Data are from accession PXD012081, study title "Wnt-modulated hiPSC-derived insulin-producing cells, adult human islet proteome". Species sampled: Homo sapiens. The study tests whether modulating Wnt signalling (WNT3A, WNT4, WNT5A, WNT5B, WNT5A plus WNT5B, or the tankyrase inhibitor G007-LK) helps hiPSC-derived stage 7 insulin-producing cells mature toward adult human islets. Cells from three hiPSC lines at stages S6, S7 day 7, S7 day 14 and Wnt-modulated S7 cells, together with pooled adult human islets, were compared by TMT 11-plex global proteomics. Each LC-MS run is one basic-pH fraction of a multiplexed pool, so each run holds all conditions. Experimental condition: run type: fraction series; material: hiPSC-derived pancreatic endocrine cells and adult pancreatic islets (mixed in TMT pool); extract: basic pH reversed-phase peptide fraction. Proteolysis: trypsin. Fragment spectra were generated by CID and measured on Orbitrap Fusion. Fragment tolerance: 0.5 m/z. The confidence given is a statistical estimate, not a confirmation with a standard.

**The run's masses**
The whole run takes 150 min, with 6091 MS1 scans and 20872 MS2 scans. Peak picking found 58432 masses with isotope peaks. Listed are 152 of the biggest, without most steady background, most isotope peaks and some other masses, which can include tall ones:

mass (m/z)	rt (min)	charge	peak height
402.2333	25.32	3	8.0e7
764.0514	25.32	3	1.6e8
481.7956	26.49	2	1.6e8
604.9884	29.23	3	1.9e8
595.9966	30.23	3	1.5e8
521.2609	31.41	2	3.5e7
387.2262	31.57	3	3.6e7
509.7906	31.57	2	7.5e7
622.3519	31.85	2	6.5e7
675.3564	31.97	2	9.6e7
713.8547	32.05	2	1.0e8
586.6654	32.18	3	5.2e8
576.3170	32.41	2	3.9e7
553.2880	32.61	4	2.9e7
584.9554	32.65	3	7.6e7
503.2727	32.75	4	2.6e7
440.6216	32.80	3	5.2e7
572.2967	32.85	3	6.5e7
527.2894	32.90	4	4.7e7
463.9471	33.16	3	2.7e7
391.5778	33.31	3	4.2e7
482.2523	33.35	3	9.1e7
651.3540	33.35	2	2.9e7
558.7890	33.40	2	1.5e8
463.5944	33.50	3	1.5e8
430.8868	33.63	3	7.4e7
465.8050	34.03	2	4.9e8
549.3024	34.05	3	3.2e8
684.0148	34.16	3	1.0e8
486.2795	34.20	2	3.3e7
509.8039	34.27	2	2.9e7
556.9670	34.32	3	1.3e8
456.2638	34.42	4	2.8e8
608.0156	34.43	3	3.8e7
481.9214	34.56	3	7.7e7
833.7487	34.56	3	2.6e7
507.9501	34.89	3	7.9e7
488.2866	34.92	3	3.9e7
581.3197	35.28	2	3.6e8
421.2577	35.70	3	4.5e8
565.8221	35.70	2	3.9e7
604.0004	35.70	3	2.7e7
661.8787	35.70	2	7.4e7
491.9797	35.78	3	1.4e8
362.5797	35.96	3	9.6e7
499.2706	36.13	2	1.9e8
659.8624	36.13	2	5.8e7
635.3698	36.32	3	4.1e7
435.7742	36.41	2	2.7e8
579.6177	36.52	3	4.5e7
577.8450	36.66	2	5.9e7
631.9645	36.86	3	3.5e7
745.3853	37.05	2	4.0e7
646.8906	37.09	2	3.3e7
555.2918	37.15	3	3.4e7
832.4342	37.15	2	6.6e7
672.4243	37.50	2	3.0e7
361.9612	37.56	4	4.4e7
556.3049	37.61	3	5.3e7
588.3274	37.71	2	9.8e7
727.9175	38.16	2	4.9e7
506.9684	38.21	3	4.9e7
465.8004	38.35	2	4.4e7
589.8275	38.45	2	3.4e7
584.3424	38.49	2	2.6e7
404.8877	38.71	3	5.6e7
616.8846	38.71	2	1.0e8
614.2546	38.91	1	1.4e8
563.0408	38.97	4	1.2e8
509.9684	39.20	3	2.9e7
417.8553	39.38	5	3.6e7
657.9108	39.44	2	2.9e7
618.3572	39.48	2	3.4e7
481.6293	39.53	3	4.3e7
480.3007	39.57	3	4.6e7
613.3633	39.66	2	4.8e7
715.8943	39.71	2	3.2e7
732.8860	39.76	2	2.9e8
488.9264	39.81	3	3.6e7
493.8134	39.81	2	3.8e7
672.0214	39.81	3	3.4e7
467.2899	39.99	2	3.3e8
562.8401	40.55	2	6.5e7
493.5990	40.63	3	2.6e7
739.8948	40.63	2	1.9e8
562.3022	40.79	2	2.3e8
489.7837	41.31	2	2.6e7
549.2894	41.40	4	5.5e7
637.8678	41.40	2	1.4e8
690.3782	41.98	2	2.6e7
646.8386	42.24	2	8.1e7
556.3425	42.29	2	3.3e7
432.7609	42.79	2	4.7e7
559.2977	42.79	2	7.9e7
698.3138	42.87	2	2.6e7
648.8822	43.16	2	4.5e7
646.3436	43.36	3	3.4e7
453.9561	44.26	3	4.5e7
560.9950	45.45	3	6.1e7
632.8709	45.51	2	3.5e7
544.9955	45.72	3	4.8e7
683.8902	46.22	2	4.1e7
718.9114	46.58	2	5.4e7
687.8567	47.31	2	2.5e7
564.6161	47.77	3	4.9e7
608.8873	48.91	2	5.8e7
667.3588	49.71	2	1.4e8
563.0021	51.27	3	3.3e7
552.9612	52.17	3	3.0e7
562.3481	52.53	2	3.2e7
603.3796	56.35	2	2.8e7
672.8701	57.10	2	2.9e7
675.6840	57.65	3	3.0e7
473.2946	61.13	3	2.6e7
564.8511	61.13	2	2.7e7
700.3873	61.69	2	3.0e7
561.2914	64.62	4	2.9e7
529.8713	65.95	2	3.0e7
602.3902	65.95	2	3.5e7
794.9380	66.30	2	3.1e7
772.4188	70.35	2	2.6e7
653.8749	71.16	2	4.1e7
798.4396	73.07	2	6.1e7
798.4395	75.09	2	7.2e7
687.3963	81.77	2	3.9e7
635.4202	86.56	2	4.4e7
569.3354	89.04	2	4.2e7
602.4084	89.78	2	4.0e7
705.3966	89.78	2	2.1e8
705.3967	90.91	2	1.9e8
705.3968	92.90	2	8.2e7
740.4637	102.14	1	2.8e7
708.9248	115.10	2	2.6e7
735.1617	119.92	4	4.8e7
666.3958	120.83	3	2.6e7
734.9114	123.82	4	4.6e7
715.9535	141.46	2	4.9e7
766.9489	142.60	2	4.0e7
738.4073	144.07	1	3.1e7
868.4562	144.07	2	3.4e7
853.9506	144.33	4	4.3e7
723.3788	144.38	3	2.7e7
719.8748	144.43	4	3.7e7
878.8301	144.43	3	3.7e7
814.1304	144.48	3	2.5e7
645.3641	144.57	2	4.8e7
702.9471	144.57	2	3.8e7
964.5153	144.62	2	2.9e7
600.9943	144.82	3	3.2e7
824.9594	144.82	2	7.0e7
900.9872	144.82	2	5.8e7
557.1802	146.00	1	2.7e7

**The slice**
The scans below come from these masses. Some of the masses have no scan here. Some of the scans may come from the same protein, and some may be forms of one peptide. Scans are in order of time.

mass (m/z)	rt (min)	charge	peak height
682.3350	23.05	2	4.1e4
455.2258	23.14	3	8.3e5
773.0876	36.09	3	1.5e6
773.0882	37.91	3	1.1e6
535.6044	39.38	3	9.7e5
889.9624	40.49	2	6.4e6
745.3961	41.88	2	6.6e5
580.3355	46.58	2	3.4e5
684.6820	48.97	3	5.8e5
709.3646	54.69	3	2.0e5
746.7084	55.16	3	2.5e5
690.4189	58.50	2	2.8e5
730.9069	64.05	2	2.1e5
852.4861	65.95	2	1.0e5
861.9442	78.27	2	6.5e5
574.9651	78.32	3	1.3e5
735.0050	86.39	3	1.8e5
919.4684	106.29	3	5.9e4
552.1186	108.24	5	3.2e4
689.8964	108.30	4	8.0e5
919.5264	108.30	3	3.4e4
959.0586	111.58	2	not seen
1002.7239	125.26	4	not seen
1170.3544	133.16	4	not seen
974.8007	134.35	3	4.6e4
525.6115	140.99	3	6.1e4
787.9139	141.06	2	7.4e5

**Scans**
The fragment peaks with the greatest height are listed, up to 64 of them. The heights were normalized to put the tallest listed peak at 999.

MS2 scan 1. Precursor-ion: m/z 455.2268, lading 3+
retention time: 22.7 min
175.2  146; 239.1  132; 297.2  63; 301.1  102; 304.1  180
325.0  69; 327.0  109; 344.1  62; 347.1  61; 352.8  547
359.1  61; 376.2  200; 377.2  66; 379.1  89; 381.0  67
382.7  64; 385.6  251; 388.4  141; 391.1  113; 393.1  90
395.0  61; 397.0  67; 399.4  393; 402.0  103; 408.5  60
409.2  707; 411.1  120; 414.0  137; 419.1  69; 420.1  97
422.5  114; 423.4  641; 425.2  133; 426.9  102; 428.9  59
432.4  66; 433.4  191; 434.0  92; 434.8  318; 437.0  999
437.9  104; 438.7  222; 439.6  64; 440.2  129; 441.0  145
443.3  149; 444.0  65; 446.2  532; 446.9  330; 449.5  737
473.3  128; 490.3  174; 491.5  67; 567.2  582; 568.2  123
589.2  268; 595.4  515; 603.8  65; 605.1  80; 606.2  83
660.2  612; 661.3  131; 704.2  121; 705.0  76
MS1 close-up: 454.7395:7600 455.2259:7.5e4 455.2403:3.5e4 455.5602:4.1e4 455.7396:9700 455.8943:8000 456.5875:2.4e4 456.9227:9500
Peak identities: 175.2 [y1]; 567.2 [y4]; 704.2 [y5]; 352.8 [y5^2+]; 388.4 [y6^2+]; 359.1 [b1]; 490.3 [b2]; 589.2 [b3]; 660.2 [b4]; 399.4 [b5^2+]; 595.4 [b8^2+]; 449.5 [precursor-18^3+]; 568.2 [y4 isotope]; 661.3 [b4 isotope]
Top hit: (tmt)-EMVAHNYDR - 0.99
Source protein: Microsomal triglyceride transfer protein large subunit (MTTP, P55157)

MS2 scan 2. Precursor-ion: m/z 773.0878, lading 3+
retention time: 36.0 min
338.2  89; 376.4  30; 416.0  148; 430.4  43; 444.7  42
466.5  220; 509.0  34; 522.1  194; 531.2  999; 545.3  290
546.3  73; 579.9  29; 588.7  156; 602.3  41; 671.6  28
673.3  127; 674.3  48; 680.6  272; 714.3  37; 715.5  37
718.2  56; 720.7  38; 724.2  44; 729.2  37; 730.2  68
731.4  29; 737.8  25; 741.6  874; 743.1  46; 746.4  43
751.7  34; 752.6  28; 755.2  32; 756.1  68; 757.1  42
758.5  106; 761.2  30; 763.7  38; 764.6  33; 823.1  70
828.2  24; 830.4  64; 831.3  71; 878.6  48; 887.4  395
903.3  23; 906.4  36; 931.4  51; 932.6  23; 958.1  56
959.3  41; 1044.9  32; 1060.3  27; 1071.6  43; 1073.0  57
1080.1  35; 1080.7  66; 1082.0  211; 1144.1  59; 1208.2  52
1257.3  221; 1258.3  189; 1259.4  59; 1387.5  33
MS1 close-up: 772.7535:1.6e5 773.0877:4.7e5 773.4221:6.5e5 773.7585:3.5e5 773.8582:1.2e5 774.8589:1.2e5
Peak identities: 376.4 [y1]; 830.4 [y3]; 416.0 [y3^2+]; 931.4 [y4]; 466.5 [y4^2+]; 531.2 [y5^2+]; 588.7 [y6^2+]; 680.6 [y8^2+]; 823.1 [y11^2+]; 887.4 [y13^2+]; 545.3 [b3]; 602.3 [b4]; 673.3 [b5]; 1257.3 [b11]; 546.3 [b3 isotope]; 674.3 [b5 isotope]; 932.6 [y4 isotope]; 1258.3 [b11 isotope]
Top hit: (tmt)-AEDGATPSPSN(deam)ETPK(tmt)K(tmt) - 0.95
Source protein: Myristoylated alanine-rich C-kinase substrate (MARCKS, P29966)

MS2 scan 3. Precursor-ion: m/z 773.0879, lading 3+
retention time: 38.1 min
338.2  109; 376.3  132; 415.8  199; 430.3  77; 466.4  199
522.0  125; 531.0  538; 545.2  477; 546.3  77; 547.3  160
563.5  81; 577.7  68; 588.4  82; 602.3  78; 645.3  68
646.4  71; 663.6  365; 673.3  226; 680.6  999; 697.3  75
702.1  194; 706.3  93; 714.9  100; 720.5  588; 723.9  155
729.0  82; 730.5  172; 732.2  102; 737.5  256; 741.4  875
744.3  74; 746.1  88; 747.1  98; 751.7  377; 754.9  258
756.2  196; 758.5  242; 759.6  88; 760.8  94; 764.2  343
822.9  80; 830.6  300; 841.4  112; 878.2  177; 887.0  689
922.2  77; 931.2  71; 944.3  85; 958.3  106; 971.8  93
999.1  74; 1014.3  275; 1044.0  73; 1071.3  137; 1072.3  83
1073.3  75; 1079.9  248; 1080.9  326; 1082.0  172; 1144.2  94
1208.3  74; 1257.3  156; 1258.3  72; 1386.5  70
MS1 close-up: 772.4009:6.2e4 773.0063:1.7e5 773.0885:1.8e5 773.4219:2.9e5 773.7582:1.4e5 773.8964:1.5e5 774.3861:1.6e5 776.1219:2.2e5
The same precursor as scan 2, but 2 min later. Shared peaks include that scan's y3, y3^2+, y4^2+, y5^2+, y6^2+, y8^2+, y11^2+ and y13^2+.
Peak identities: 376.3 [y1]; 830.6 [y3]; 415.8 [y3^2+]; 466.4 [y4^2+]; 531.0 [y5^2+]; 588.4 [y6^2+]; 680.6 [y8^2+]; 723.9 [y9^2+]; 822.9 [y11^2+]; 887.0 [y13^2+]; 430.3 [b2]; 545.2 [b3]; 602.3 [b4]; 673.3 [b5]; 958.3 [b8]; 1386.5 [b12]; 744.3 [b13^2+]; 971.8 [b15^2+]; 714.9 [y9-18^2+]; 878.2 [y13-18^2+]; 645.3 [a5]; 546.3 [b3 isotope]
Top hit: (tmt)-AEDGATPSPSN(deam)ETPK(tmt)K(tmt) - 0.98
Source protein: Myristoylated alanine-rich C-kinase substrate (MARCKS, P29966)

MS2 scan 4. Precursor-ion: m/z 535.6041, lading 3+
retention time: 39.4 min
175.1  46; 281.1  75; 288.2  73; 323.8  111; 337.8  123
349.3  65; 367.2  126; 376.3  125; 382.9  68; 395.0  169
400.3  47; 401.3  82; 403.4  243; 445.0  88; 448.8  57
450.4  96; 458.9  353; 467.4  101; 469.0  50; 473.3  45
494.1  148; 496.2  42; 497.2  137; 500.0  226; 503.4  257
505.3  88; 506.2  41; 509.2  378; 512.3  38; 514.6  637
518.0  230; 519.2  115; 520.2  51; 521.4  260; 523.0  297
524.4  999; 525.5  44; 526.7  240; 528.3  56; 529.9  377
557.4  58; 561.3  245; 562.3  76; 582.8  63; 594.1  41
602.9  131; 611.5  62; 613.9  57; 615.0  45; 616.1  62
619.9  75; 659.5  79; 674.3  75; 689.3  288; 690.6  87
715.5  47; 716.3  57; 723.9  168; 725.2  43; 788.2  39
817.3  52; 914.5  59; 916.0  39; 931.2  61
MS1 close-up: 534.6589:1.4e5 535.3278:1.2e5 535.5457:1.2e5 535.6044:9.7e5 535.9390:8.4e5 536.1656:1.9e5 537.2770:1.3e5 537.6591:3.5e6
Peak identities: 175.1 [y1]; 288.2 [y2]; 401.3 [y3]; 561.3 [y4]; 689.3 [y5]; 817.3 [y6]; 619.9 [y9^2+]; 367.2 [b1]; 674.3 [b3]; 337.8 [b3^2+]; 395.0 [b4^2+]; 458.9 [b5^2+]; 523.0 [b6^2+]; 602.9 [b7^2+]; 496.2 [b2-18]; 529.9 [precursor-18^3+]; 562.3 [y4 isotope]
Top hit: (tmt)-HFC(cam)NQQC(cam)LLR - 0.99
Source protein: Zinc finger MYM-type protein 3 (ZMYM3, Q14202)

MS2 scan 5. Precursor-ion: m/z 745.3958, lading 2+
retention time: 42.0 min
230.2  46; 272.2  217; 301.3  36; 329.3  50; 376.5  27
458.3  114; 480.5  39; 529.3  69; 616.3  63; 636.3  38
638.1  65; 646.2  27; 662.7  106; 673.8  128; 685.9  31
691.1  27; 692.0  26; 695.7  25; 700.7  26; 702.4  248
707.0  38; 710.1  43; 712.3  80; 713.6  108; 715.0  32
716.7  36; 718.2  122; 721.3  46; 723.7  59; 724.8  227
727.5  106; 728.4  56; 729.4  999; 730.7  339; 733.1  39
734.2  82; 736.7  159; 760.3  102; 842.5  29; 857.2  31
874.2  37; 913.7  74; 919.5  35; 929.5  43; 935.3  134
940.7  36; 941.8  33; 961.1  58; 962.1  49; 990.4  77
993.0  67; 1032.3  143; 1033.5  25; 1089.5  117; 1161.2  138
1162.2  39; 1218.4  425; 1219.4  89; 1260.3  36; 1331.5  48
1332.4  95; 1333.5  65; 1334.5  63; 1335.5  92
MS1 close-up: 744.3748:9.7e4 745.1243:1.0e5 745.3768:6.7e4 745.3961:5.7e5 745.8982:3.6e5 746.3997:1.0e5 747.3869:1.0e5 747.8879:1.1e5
Peak identities: 272.2 [y2]; 760.3 [y6]; 874.2 [y7]; 1032.3 [y9]; 1161.2 [y10]; 329.3 [b1]; 458.3 [b2]; 529.3 [b3]; 616.3 [b4]; 990.4 [b7]; 1089.5 [b8]; 1218.4 [b9]; 646.2 [y5-17]; 857.2 [y7-17]; 712.3 [b5-18]; 301.3 [a1]; 702.4 [a5]; 1162.2 [y10 isotope]; 1219.4 [b9 isotope]
Top hit: (tmt)-VEASNPYVEPR - 0.99
Source protein: Cadherin-6 (CDH6, P55285)

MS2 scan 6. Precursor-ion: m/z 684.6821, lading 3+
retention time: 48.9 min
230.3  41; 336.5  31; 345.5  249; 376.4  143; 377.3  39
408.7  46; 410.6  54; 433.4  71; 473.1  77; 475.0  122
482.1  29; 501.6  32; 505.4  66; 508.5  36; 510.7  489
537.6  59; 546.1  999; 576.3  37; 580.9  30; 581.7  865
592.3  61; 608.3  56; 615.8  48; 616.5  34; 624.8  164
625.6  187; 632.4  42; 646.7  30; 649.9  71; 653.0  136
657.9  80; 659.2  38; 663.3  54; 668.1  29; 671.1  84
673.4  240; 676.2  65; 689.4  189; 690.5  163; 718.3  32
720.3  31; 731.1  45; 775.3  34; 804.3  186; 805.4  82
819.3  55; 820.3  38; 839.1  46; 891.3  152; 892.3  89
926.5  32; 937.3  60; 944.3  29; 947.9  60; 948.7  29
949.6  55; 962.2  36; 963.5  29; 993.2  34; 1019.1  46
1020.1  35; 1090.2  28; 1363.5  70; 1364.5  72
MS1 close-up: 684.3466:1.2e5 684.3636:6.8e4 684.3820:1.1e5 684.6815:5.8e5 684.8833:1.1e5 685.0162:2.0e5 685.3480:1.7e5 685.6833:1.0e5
Peak identities: 376.4 [y1]; 505.4 [y2]; 592.3 [y3]; 689.4 [y4]; 345.5 [y4^2+]; 804.3 [y5]; 891.3 [y6]; 576.3 [b3]; 663.3 [b4]; 720.3 [b5]; 819.3 [b6]; 475.0 [b7^2+]; 510.7 [b8^2+]; 546.1 [b9^2+]; 581.7 [b10^2+]; 624.8 [b11^2+]; 1363.5 [b12]; 839.1 [b15^2+]; 671.1 [y4-18]; 673.4 [b12-18^2+]; 377.3 [y1 isotope]; 805.4 [y5 isotope]; 892.3 [y6 isotope]; 1364.5 [b12 isotope]
Top hit: (tmt)-SQMSGVEAAASDPSEK(tmt) - 0.99
Source protein: FK506-binding protein 15 (FKBP15, Q5T1M5)

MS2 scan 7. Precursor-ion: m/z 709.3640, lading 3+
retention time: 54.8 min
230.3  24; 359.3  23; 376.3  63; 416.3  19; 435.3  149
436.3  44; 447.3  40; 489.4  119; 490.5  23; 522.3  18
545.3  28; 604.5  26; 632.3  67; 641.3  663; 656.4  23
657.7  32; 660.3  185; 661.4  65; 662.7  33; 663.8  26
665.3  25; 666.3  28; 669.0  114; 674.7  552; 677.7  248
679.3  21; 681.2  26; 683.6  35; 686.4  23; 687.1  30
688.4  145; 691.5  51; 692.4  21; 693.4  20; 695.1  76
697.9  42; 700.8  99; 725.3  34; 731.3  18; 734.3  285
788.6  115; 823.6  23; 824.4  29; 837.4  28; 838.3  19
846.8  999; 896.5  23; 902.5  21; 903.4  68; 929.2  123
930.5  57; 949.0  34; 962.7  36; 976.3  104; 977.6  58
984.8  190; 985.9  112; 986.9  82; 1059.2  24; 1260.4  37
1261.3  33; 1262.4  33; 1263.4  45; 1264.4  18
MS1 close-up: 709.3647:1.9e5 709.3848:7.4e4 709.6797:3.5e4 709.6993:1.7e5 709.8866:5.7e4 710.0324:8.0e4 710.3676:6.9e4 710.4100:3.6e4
Peak identities: 435.3 [y3]; 641.3 [y9^2+]; 734.3 [y11^2+]; 416.3 [b2]; 545.3 [b3]; 660.3 [b4]; 903.4 [b7]; 674.7 [b9^2+]; 846.8 [b12^2+]; 976.3 [b14^2+]; 436.3 [y3 isotope]
Top hit: (tmt)-GEEDADGSK(tmt)TQDLFR - 0.99
Source protein: Eukaryotic translation initiation factor 4 gamma 1 (EIF4G1, Q04637)

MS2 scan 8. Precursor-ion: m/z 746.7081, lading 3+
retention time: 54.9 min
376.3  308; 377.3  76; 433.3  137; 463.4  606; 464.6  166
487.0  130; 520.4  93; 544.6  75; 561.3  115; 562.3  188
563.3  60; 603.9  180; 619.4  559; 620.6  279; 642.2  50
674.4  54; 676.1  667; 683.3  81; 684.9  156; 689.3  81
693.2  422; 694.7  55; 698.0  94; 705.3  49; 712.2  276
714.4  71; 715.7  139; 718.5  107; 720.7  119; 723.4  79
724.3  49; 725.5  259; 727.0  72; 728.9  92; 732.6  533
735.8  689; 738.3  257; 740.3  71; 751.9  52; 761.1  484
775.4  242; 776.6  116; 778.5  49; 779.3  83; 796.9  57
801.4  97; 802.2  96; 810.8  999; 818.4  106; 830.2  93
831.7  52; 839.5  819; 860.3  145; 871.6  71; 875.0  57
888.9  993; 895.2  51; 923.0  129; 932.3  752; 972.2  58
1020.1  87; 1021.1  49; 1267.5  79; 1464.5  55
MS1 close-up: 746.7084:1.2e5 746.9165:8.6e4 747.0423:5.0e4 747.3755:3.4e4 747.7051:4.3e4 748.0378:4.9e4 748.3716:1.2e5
Peak identities: 376.3 [y1]; 463.4 [y2]; 562.3 [y3]; 619.4 [y4]; 718.5 [y5]; 775.4 [y6]; 725.5 [y12^2+]; 860.3 [b7]; 676.1 [b11^2+]; 732.6 [b12^2+]; 761.1 [b13^2+]; 810.8 [b14^2+]; 932.3 [b17^2+]; 871.6 [y7-17]; 723.4 [b12-18^2+]; 751.9 [b13-18^2+]; 801.4 [b14-18^2+]; 923.0 [b17-18^2+]; 377.3 [y1 isotope]; 563.3 [y3 isotope]
Top hit: (tmt)-GDNGDTAC(cam)SNEIGVGVSK(tmt) - 0.99
Source protein: Fibrillin-1 (FBN1, P35555)

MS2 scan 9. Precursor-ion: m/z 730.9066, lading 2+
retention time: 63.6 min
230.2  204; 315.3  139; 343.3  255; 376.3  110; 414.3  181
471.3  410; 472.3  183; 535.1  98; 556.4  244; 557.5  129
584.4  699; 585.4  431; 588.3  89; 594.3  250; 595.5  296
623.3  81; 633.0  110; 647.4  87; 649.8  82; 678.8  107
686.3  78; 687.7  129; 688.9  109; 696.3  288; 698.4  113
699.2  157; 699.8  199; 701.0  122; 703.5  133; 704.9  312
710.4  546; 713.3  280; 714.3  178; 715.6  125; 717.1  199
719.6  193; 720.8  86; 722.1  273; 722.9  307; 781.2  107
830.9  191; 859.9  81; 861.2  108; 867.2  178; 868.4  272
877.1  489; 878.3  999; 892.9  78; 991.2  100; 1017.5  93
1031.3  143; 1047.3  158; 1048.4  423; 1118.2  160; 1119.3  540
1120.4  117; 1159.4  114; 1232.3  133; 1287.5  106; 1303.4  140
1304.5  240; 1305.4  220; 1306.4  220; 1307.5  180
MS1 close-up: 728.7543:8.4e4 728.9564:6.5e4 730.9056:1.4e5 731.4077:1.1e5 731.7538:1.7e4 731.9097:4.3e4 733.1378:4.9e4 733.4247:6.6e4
Peak identities: 594.3 [y4]; 343.3 [b1]; 414.3 [b2]; 471.3 [b3]; 584.4 [b4]; 315.3 [a1]; 556.4 [a4]; 722.1 [precursor-18^2+]; 722.9 [precursor-17^2+]
Top hit: (tmt)-LAGLPGEYQQR - 0.99
Source protein: Protein sidekick-1 (SDK1, Q7Z5N4)

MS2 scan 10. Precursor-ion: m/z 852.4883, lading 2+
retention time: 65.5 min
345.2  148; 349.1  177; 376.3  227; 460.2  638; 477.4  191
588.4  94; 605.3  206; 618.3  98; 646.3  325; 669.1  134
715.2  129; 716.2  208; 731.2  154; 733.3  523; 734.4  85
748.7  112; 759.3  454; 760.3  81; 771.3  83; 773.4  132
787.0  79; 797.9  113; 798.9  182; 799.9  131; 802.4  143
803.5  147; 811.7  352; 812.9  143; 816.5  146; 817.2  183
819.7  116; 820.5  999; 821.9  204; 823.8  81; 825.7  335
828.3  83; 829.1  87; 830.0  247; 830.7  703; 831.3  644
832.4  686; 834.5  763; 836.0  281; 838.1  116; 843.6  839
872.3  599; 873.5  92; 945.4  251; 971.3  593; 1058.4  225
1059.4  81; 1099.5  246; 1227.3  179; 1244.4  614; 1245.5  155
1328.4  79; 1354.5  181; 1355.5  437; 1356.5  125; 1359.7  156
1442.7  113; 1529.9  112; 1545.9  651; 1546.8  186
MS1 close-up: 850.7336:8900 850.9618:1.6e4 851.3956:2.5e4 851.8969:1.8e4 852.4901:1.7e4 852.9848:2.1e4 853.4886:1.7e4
Peak identities: 376.3 [y1]; 477.4 [y2]; 605.3 [y3]; 733.3 [y4]; 832.4 [y5]; 945.4 [y6]; 1058.4 [y7]; 1244.4 [y9]; 1359.7 [y10]; 345.2 [b1]; 460.2 [b2]; 646.3 [b4]; 759.3 [b5]; 872.3 [b6]; 971.3 [b7]; 1099.5 [b8]; 1328.4 [b10]; 716.2 [y4-17]; 843.6 [precursor-18^2+]; 734.4 [y4 isotope]; 760.3 [b5 isotope]; 873.5 [b6 isotope]; 1059.4 [y7 isotope]; 1245.5 [y9 isotope]
Top hit: (tmt)-DDGELLVQQTK(tmt) - 0.90
Source protein: Vesicle-fusing ATPase (NSF, P46459)

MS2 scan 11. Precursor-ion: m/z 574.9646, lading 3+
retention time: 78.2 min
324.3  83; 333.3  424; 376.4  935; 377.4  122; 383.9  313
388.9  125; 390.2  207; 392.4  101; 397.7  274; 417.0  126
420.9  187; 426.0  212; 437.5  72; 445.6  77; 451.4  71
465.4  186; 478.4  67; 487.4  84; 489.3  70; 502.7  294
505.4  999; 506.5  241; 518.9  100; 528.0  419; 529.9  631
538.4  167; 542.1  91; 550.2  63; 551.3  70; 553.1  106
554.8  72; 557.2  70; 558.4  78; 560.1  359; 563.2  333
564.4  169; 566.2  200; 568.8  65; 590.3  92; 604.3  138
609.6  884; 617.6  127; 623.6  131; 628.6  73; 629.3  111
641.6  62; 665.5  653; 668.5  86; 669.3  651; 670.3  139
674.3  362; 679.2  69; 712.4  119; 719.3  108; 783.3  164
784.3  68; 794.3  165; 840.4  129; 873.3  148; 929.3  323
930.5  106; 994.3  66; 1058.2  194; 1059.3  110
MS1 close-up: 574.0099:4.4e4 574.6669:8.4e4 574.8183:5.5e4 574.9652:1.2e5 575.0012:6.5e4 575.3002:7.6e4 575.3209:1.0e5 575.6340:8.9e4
Peak identities: 376.4 [y1]; 505.4 [y2]; 665.5 [y3]; 333.3 [y3^2+]; 794.3 [y4]; 397.7 [y4^2+]; 528.0 [y6^2+]; 669.3 [b3]; 383.9 [b4^2+]; 929.3 [b5]; 465.4 [b5^2+]; 529.9 [b6^2+]; 674.3 [b8^2+]; 487.4 [y2-18]; 478.4 [a2]; 641.6 [a3]; 609.6 [y7^2+ or b7^2+]; 377.4 [y1 isotope]; 670.3 [b3 isotope]; 930.5 [b5 isotope]
Top hit: (tmt)-YLYPYEC(cam)EK(tmt) - 0.99
Source protein: AT-rich interactive domain-containing protein 3A (ARID3A, Q99856)

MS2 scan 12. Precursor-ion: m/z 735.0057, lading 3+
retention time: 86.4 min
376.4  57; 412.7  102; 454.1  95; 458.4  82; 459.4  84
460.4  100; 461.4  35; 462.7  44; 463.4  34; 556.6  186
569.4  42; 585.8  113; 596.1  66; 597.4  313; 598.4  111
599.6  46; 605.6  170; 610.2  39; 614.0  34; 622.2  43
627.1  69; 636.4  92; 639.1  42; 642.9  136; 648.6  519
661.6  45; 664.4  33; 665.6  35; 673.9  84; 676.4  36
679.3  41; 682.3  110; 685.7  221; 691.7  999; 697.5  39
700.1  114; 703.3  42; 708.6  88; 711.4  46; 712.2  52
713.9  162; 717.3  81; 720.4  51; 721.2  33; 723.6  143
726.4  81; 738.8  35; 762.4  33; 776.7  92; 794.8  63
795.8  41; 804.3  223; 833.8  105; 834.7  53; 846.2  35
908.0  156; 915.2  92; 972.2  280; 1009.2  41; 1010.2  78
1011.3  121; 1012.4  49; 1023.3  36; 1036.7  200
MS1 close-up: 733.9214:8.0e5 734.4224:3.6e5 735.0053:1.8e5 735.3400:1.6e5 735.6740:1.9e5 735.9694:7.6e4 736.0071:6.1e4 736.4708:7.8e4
Peak identities: 804.3 [y14^2+]; 460.4 [b2]; 597.4 [b3]; 585.8 [b8^2+]; 679.3 [b10^2+]; 776.7 [b12^2+]; 833.8 [b13^2+]; 605.6 [b14^3+]; 972.2 [b15^2+]; 648.6 [b15^3+]; 1036.7 [b16^2+]; 691.7 [b16^3+]; 458.4 [y8-18^2+]; 676.4 [b4-18]; 569.4 [a3]; 461.4 [b2 isotope]; 598.4 [b3 isotope]
Top hit: (tmt)-VMHPETMNTSGHDFEEL - 0.99
Source protein: Neuroserpin (SERPINI1, Q99574)

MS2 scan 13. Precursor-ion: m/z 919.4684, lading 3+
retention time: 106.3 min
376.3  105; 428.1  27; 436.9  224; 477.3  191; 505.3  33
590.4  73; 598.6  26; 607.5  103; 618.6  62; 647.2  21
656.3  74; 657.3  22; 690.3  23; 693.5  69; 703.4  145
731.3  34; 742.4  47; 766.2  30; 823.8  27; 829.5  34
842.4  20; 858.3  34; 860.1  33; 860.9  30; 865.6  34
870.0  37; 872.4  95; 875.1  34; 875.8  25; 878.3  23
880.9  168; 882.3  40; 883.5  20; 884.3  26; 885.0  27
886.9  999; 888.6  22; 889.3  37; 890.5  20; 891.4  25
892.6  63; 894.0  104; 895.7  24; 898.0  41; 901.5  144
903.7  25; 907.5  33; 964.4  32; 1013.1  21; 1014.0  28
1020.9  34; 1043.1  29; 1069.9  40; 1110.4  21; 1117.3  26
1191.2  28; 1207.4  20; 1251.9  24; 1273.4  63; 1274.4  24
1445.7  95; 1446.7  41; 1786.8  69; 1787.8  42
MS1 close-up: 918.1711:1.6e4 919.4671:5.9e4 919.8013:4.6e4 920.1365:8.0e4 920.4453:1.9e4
Peak identities: 376.3 [y1]; 505.3 [y2]; 1445.7 [y10]; 1786.8 [y13]; 894.0 [y13^2+]; 656.3 [b7^2+]; 742.4 [b9^2+]; 823.8 [b10^2+]; 1069.9 [b14^2+]; 1191.2 [b16^2+]; 842.4 [y5-18]; 872.4 [b4-98]; 436.9 [b4-98^2+]; 607.5 [b7-98^2+]; 693.5 [b9-98^2+]; 964.4 [b13-98^2+]; 1020.9 [b14-98^2+]; 886.9 [precursor-98^3+]; 1446.7 [y10 isotope]; 1787.8 [y13 isotope]
Top hit: (tmt)-TTK(tmt)T(ph)PEDGDYSYEIIEK(tmt) - 0.80 / (tmt)-T(ph)TK(tmt)TPEDGDYSYEIIEK(tmt) - 0.10 / (tmt)-TT(ph)K(tmt)TPEDGDYSYEIIEK(tmt) - 0.05
Source protein: Microtubule-associated protein 1B (MAP1B, P46821)

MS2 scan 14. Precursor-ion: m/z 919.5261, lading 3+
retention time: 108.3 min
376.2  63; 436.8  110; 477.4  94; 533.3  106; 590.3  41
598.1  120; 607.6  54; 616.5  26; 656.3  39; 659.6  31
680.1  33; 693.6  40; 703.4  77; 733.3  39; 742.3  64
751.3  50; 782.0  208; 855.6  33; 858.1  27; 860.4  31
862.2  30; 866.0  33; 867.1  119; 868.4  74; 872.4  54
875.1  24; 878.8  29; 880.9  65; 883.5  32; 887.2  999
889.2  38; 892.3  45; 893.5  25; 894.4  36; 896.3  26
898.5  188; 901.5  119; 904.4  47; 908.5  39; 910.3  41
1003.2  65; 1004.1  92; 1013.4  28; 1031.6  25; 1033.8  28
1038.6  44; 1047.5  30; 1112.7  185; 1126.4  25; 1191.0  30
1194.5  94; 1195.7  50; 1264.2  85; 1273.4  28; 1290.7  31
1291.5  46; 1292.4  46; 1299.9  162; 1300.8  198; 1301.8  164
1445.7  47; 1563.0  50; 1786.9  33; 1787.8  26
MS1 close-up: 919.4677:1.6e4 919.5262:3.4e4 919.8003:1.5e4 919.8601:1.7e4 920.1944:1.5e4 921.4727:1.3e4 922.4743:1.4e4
Peak identities: 376.2 [y1]; 1047.5 [y5]; 1194.5 [y6]; 598.1 [y6^2+]; 898.5 [y9^2+]; 1112.7 [y13^2+]; 533.3 [b3]; 680.1 [b4]; 751.3 [b5]; 1563.0 [b10]; 782.0 [b10^2+]; 855.6 [b11^2+]; 1300.8 [b8-18]; 1301.8 [b8-18 isotope]
Top hit: (tmt)-STDFAPIK(tmt)EDFGQEK(tmt)K(tmt) - 0.99
Source protein: Microtubule-associated protein 1B (MAP1B, P46821)

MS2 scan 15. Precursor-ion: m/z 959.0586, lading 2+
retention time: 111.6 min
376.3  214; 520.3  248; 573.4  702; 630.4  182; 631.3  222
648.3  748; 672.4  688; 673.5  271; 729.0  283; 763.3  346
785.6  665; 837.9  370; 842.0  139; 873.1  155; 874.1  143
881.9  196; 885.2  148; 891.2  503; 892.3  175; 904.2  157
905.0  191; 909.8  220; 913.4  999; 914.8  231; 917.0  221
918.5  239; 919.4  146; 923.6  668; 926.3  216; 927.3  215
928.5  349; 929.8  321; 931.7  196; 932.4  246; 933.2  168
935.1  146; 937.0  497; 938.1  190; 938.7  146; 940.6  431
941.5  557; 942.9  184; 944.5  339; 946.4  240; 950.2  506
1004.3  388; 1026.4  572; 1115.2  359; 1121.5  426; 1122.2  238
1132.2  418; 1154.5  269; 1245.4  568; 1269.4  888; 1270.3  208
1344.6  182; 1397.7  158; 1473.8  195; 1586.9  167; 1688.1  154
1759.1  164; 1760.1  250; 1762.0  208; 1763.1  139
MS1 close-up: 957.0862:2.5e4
Peak identities: 376.3 [y1]; 520.3 [y3]; 648.3 [y4]; 763.3 [y5]; 891.2 [y6]; 1004.3 [y7]; 1132.2 [y8]; 1245.4 [y9]; 1344.6 [y10]; 1473.8 [y11]; 1586.9 [y12]; 573.4 [b3]; 672.4 [b4]; 913.4 [b6]; 1026.4 [b7]; 1154.5 [b8]; 1269.4 [b9]; 1397.7 [b10]; 631.3 [y4-17]; 950.2 [precursor-18^2+]; 673.5 [b4 isotope]; 892.3 [y6 isotope]; 1270.3 [b9 isotope]
Top hit: (tmt)-TIEVLQLQDQGSK(tmt) - 0.99
Source protein: Large ribosomal subunit protein mL48 (MRPL48, Q96GC5)

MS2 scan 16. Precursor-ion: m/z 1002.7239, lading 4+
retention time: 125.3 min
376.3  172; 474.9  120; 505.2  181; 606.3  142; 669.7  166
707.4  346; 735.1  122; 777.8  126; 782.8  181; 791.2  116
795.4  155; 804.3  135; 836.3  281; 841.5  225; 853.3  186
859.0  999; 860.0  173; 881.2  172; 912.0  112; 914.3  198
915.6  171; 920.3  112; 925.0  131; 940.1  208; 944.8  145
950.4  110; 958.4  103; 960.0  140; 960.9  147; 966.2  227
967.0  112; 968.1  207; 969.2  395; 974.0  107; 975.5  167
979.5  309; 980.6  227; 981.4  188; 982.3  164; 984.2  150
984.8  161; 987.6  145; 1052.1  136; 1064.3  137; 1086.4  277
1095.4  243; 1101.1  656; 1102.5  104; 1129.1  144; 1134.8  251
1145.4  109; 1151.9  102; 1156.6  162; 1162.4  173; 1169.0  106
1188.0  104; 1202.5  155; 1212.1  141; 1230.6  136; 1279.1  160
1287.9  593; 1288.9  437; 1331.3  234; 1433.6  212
Peak identities: 376.3 [y1]; 505.2 [y2]; 606.3 [y3]; 707.4 [y4]; 836.3 [y5]; 1086.4 [y7]; 1433.6 [y10]; 1156.6 [b8]; 912.0 [b14^2+]; 1145.4 [b19^2+]; 1230.6 [b21^2+]; 1287.9 [b22^2+]; 859.0 [b22^3+]; 1101.1 [b28^3+]; 1279.1 [b22-18^2+]
Top hit: (tmt)-RLLDDISNGYDDSEDGGHTLGDPSYSYETTEK(tmt) - 0.99
Source protein: Microtubule-associated protein 1B (MAP1B, P46821)

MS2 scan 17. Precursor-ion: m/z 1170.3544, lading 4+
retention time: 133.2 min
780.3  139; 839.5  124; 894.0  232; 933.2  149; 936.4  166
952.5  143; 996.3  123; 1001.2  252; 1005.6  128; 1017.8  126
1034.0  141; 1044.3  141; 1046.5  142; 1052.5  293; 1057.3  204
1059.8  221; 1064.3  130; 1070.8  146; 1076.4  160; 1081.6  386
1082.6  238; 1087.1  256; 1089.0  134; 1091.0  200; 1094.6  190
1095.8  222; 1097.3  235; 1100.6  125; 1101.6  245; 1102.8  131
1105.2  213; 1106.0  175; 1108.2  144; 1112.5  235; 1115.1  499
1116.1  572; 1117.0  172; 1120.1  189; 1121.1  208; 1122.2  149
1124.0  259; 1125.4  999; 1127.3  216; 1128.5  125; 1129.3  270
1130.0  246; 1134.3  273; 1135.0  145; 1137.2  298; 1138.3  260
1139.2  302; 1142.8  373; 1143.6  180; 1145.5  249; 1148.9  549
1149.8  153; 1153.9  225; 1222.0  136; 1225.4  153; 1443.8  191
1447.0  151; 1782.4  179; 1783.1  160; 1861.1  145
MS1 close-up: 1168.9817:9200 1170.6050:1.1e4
Peak identities: 780.3 [y10^2+]; 1101.6 [y16^2+]; 1115.1 [y27^3+]; 1125.4 [b7]; 1447.0 [b24^2+]; 1782.4 [b28^2+]
Top hit: (tmt)-FYSQQNQPNLDTQSGPESLLNSQSPESK(tmt)PQTPSQTK(tmt) - 0.90
Source protein: Zinc finger MYM-type protein 3 (ZMYM3, Q14202)

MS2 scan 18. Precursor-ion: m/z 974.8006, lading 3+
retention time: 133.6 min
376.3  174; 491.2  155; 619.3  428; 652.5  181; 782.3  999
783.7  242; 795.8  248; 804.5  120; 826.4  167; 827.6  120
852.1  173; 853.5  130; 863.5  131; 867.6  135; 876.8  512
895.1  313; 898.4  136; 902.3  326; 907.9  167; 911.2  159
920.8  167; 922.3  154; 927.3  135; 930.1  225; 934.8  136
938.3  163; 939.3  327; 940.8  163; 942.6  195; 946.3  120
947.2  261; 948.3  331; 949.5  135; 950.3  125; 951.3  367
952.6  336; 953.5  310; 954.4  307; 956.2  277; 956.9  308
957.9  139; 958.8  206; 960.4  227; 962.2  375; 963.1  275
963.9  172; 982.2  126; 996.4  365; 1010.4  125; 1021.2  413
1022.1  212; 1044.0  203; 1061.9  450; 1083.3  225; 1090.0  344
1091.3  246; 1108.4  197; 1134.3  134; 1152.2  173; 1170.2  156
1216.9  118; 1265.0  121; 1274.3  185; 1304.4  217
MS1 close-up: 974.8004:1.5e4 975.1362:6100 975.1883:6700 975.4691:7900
Peak identities: 376.3 [y1]; 491.2 [y2]; 619.3 [y3]; 782.3 [y4]; 895.1 [y5]; 982.2 [y6]; 1083.3 [y7]; 907.9 [y14^2+]; 951.3 [y15^2+]; 1021.2 [b7]; 1108.4 [b8]; 1304.4 [b10]; 826.4 [b13^2+]; 876.8 [b14^2+]; 1010.4 [b8-98]; 1061.9 [b18-18^2+]; 1265.0 [b21-18^2+]; 1022.1 [b7 isotope]
Top hit: (tmt)-QGS(ph)PDQVSPVSEMTSTSLYQDK(tmt) - 0.85
Source protein: Microtubule-associated protein 1B (MAP1B, P46821)

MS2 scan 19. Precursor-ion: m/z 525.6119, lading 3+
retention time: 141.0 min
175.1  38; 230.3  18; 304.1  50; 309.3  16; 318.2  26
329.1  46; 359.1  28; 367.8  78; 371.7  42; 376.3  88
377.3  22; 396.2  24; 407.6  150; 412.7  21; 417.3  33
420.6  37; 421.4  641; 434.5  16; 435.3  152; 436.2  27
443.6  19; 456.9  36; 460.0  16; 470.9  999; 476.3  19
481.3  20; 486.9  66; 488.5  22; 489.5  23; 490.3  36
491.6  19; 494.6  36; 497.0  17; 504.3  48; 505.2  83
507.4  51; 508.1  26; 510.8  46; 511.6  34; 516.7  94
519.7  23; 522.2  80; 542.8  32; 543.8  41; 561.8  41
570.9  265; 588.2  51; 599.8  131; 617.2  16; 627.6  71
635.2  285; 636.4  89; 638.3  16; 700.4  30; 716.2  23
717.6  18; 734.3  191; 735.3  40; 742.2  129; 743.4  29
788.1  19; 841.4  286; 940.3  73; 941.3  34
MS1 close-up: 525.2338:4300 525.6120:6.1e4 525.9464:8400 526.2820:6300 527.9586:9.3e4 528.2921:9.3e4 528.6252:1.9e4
Peak identities: 175.1 [y1]; 304.1 [y2]; 435.3 [y3]; 522.2 [y4]; 635.2 [y5]; 734.3 [y6]; 367.8 [y6^2+]; 588.2 [b3]; 742.2 [b5]; 841.4 [b6]; 421.4 [b6^2+]; 470.9 [b7^2+]; 570.9 [b9^2+]; 505.2 [y4-17]; 436.2 [y3 isotope]; 735.3 [y6 isotope]; 743.4 [b5 isotope]
Top hit: (tmt)-GDWPGVVLSMER - 0.99
Source protein: Prolyl 3-hydroxylase 1 (P3H1, Q32P28)

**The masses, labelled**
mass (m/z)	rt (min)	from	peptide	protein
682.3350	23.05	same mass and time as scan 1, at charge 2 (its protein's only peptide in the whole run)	(tmt)-EMVAHNYDR	MTTP (rests on one peptide)
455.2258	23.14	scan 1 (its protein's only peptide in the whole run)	(tmt)-EMVAHNYDR	MTTP (rests on one peptide)
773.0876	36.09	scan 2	(tmt)-AEDGATPSPSN(deam)ETPK(tmt)K(tmt)	MARCKS
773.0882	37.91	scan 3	(tmt)-AEDGATPSPSN(deam)ETPK(tmt)K(tmt)	MARCKS
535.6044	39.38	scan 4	(tmt)-HFC(cam)NQQC(cam)LLR	ZMYM3
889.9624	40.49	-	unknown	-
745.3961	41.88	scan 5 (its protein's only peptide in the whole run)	(tmt)-VEASNPYVEPR	CDH6 (rests on one peptide)
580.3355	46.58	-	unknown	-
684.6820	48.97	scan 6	(tmt)-SQMSGVEAAASDPSEK(tmt)	FKBP15
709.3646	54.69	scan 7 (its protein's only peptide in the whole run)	(tmt)-GEEDADGSK(tmt)TQDLFR	EIF4G1 (rests on one peptide)
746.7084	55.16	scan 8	(tmt)-GDNGDTAC(cam)SNEIGVGVSK(tmt)	FBN1
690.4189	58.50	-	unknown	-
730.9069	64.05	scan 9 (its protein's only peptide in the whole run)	(tmt)-LAGLPGEYQQR	SDK1 (rests on one peptide)
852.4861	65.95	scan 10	(tmt)-DDGELLVQQTK(tmt)	NSF
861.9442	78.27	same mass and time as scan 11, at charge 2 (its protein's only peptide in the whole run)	(tmt)-YLYPYEC(cam)EK(tmt)	ARID3A (rests on one peptide)
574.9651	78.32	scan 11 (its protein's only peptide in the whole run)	(tmt)-YLYPYEC(cam)EK(tmt)	ARID3A (rests on one peptide)
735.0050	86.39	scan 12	(tmt)-VMHPETMNTSGHDFEEL	SERPINI1
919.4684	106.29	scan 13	(tmt)-TTK(tmt)T(ph)PEDGDYSYEIIEK(tmt) (site uncertain)	MAP1B
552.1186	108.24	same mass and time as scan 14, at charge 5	(tmt)-STDFAPIK(tmt)EDFGQEK(tmt)K(tmt)	MAP1B
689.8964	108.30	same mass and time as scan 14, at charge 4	(tmt)-STDFAPIK(tmt)EDFGQEK(tmt)K(tmt)	MAP1B
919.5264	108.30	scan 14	(tmt)-STDFAPIK(tmt)EDFGQEK(tmt)K(tmt)	MAP1B
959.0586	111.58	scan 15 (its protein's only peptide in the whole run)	(tmt)-TIEVLQLQDQGSK(tmt)	MRPL48 (rests on one peptide)
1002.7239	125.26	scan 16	(tmt)-RLLDDISNGYDDSEDGGHTLGDPSYSYETTEK(tmt)	MAP1B
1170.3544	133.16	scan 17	(tmt)-FYSQQNQPNLDTQSGPESLLNSQSPESK(tmt)PQTPSQTK(tmt)	ZMYM3
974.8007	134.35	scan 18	(tmt)-QGS(ph)PDQVSPVSEMTSTSLYQDK(tmt)	MAP1B
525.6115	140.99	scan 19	(tmt)-GDWPGVVLSMER	P3H1
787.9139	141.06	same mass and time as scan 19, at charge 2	(tmt)-GDWPGVVLSMER	P3H1

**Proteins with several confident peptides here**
- Scans 4 and 17: 2 peptides of Zinc finger MYM-type protein 3 (ZMYM3, Q14202). These scans cover residues 741-786 of its 1370 residues.
- Scans 13, 14, 16 and 18: 4 peptides of Microtubule-associated protein 1B (MAP1B, P46821). These scans cover residues 1436-1457, 1462-1477, 1929-1945 and 1982-2013 of its 2468 residues.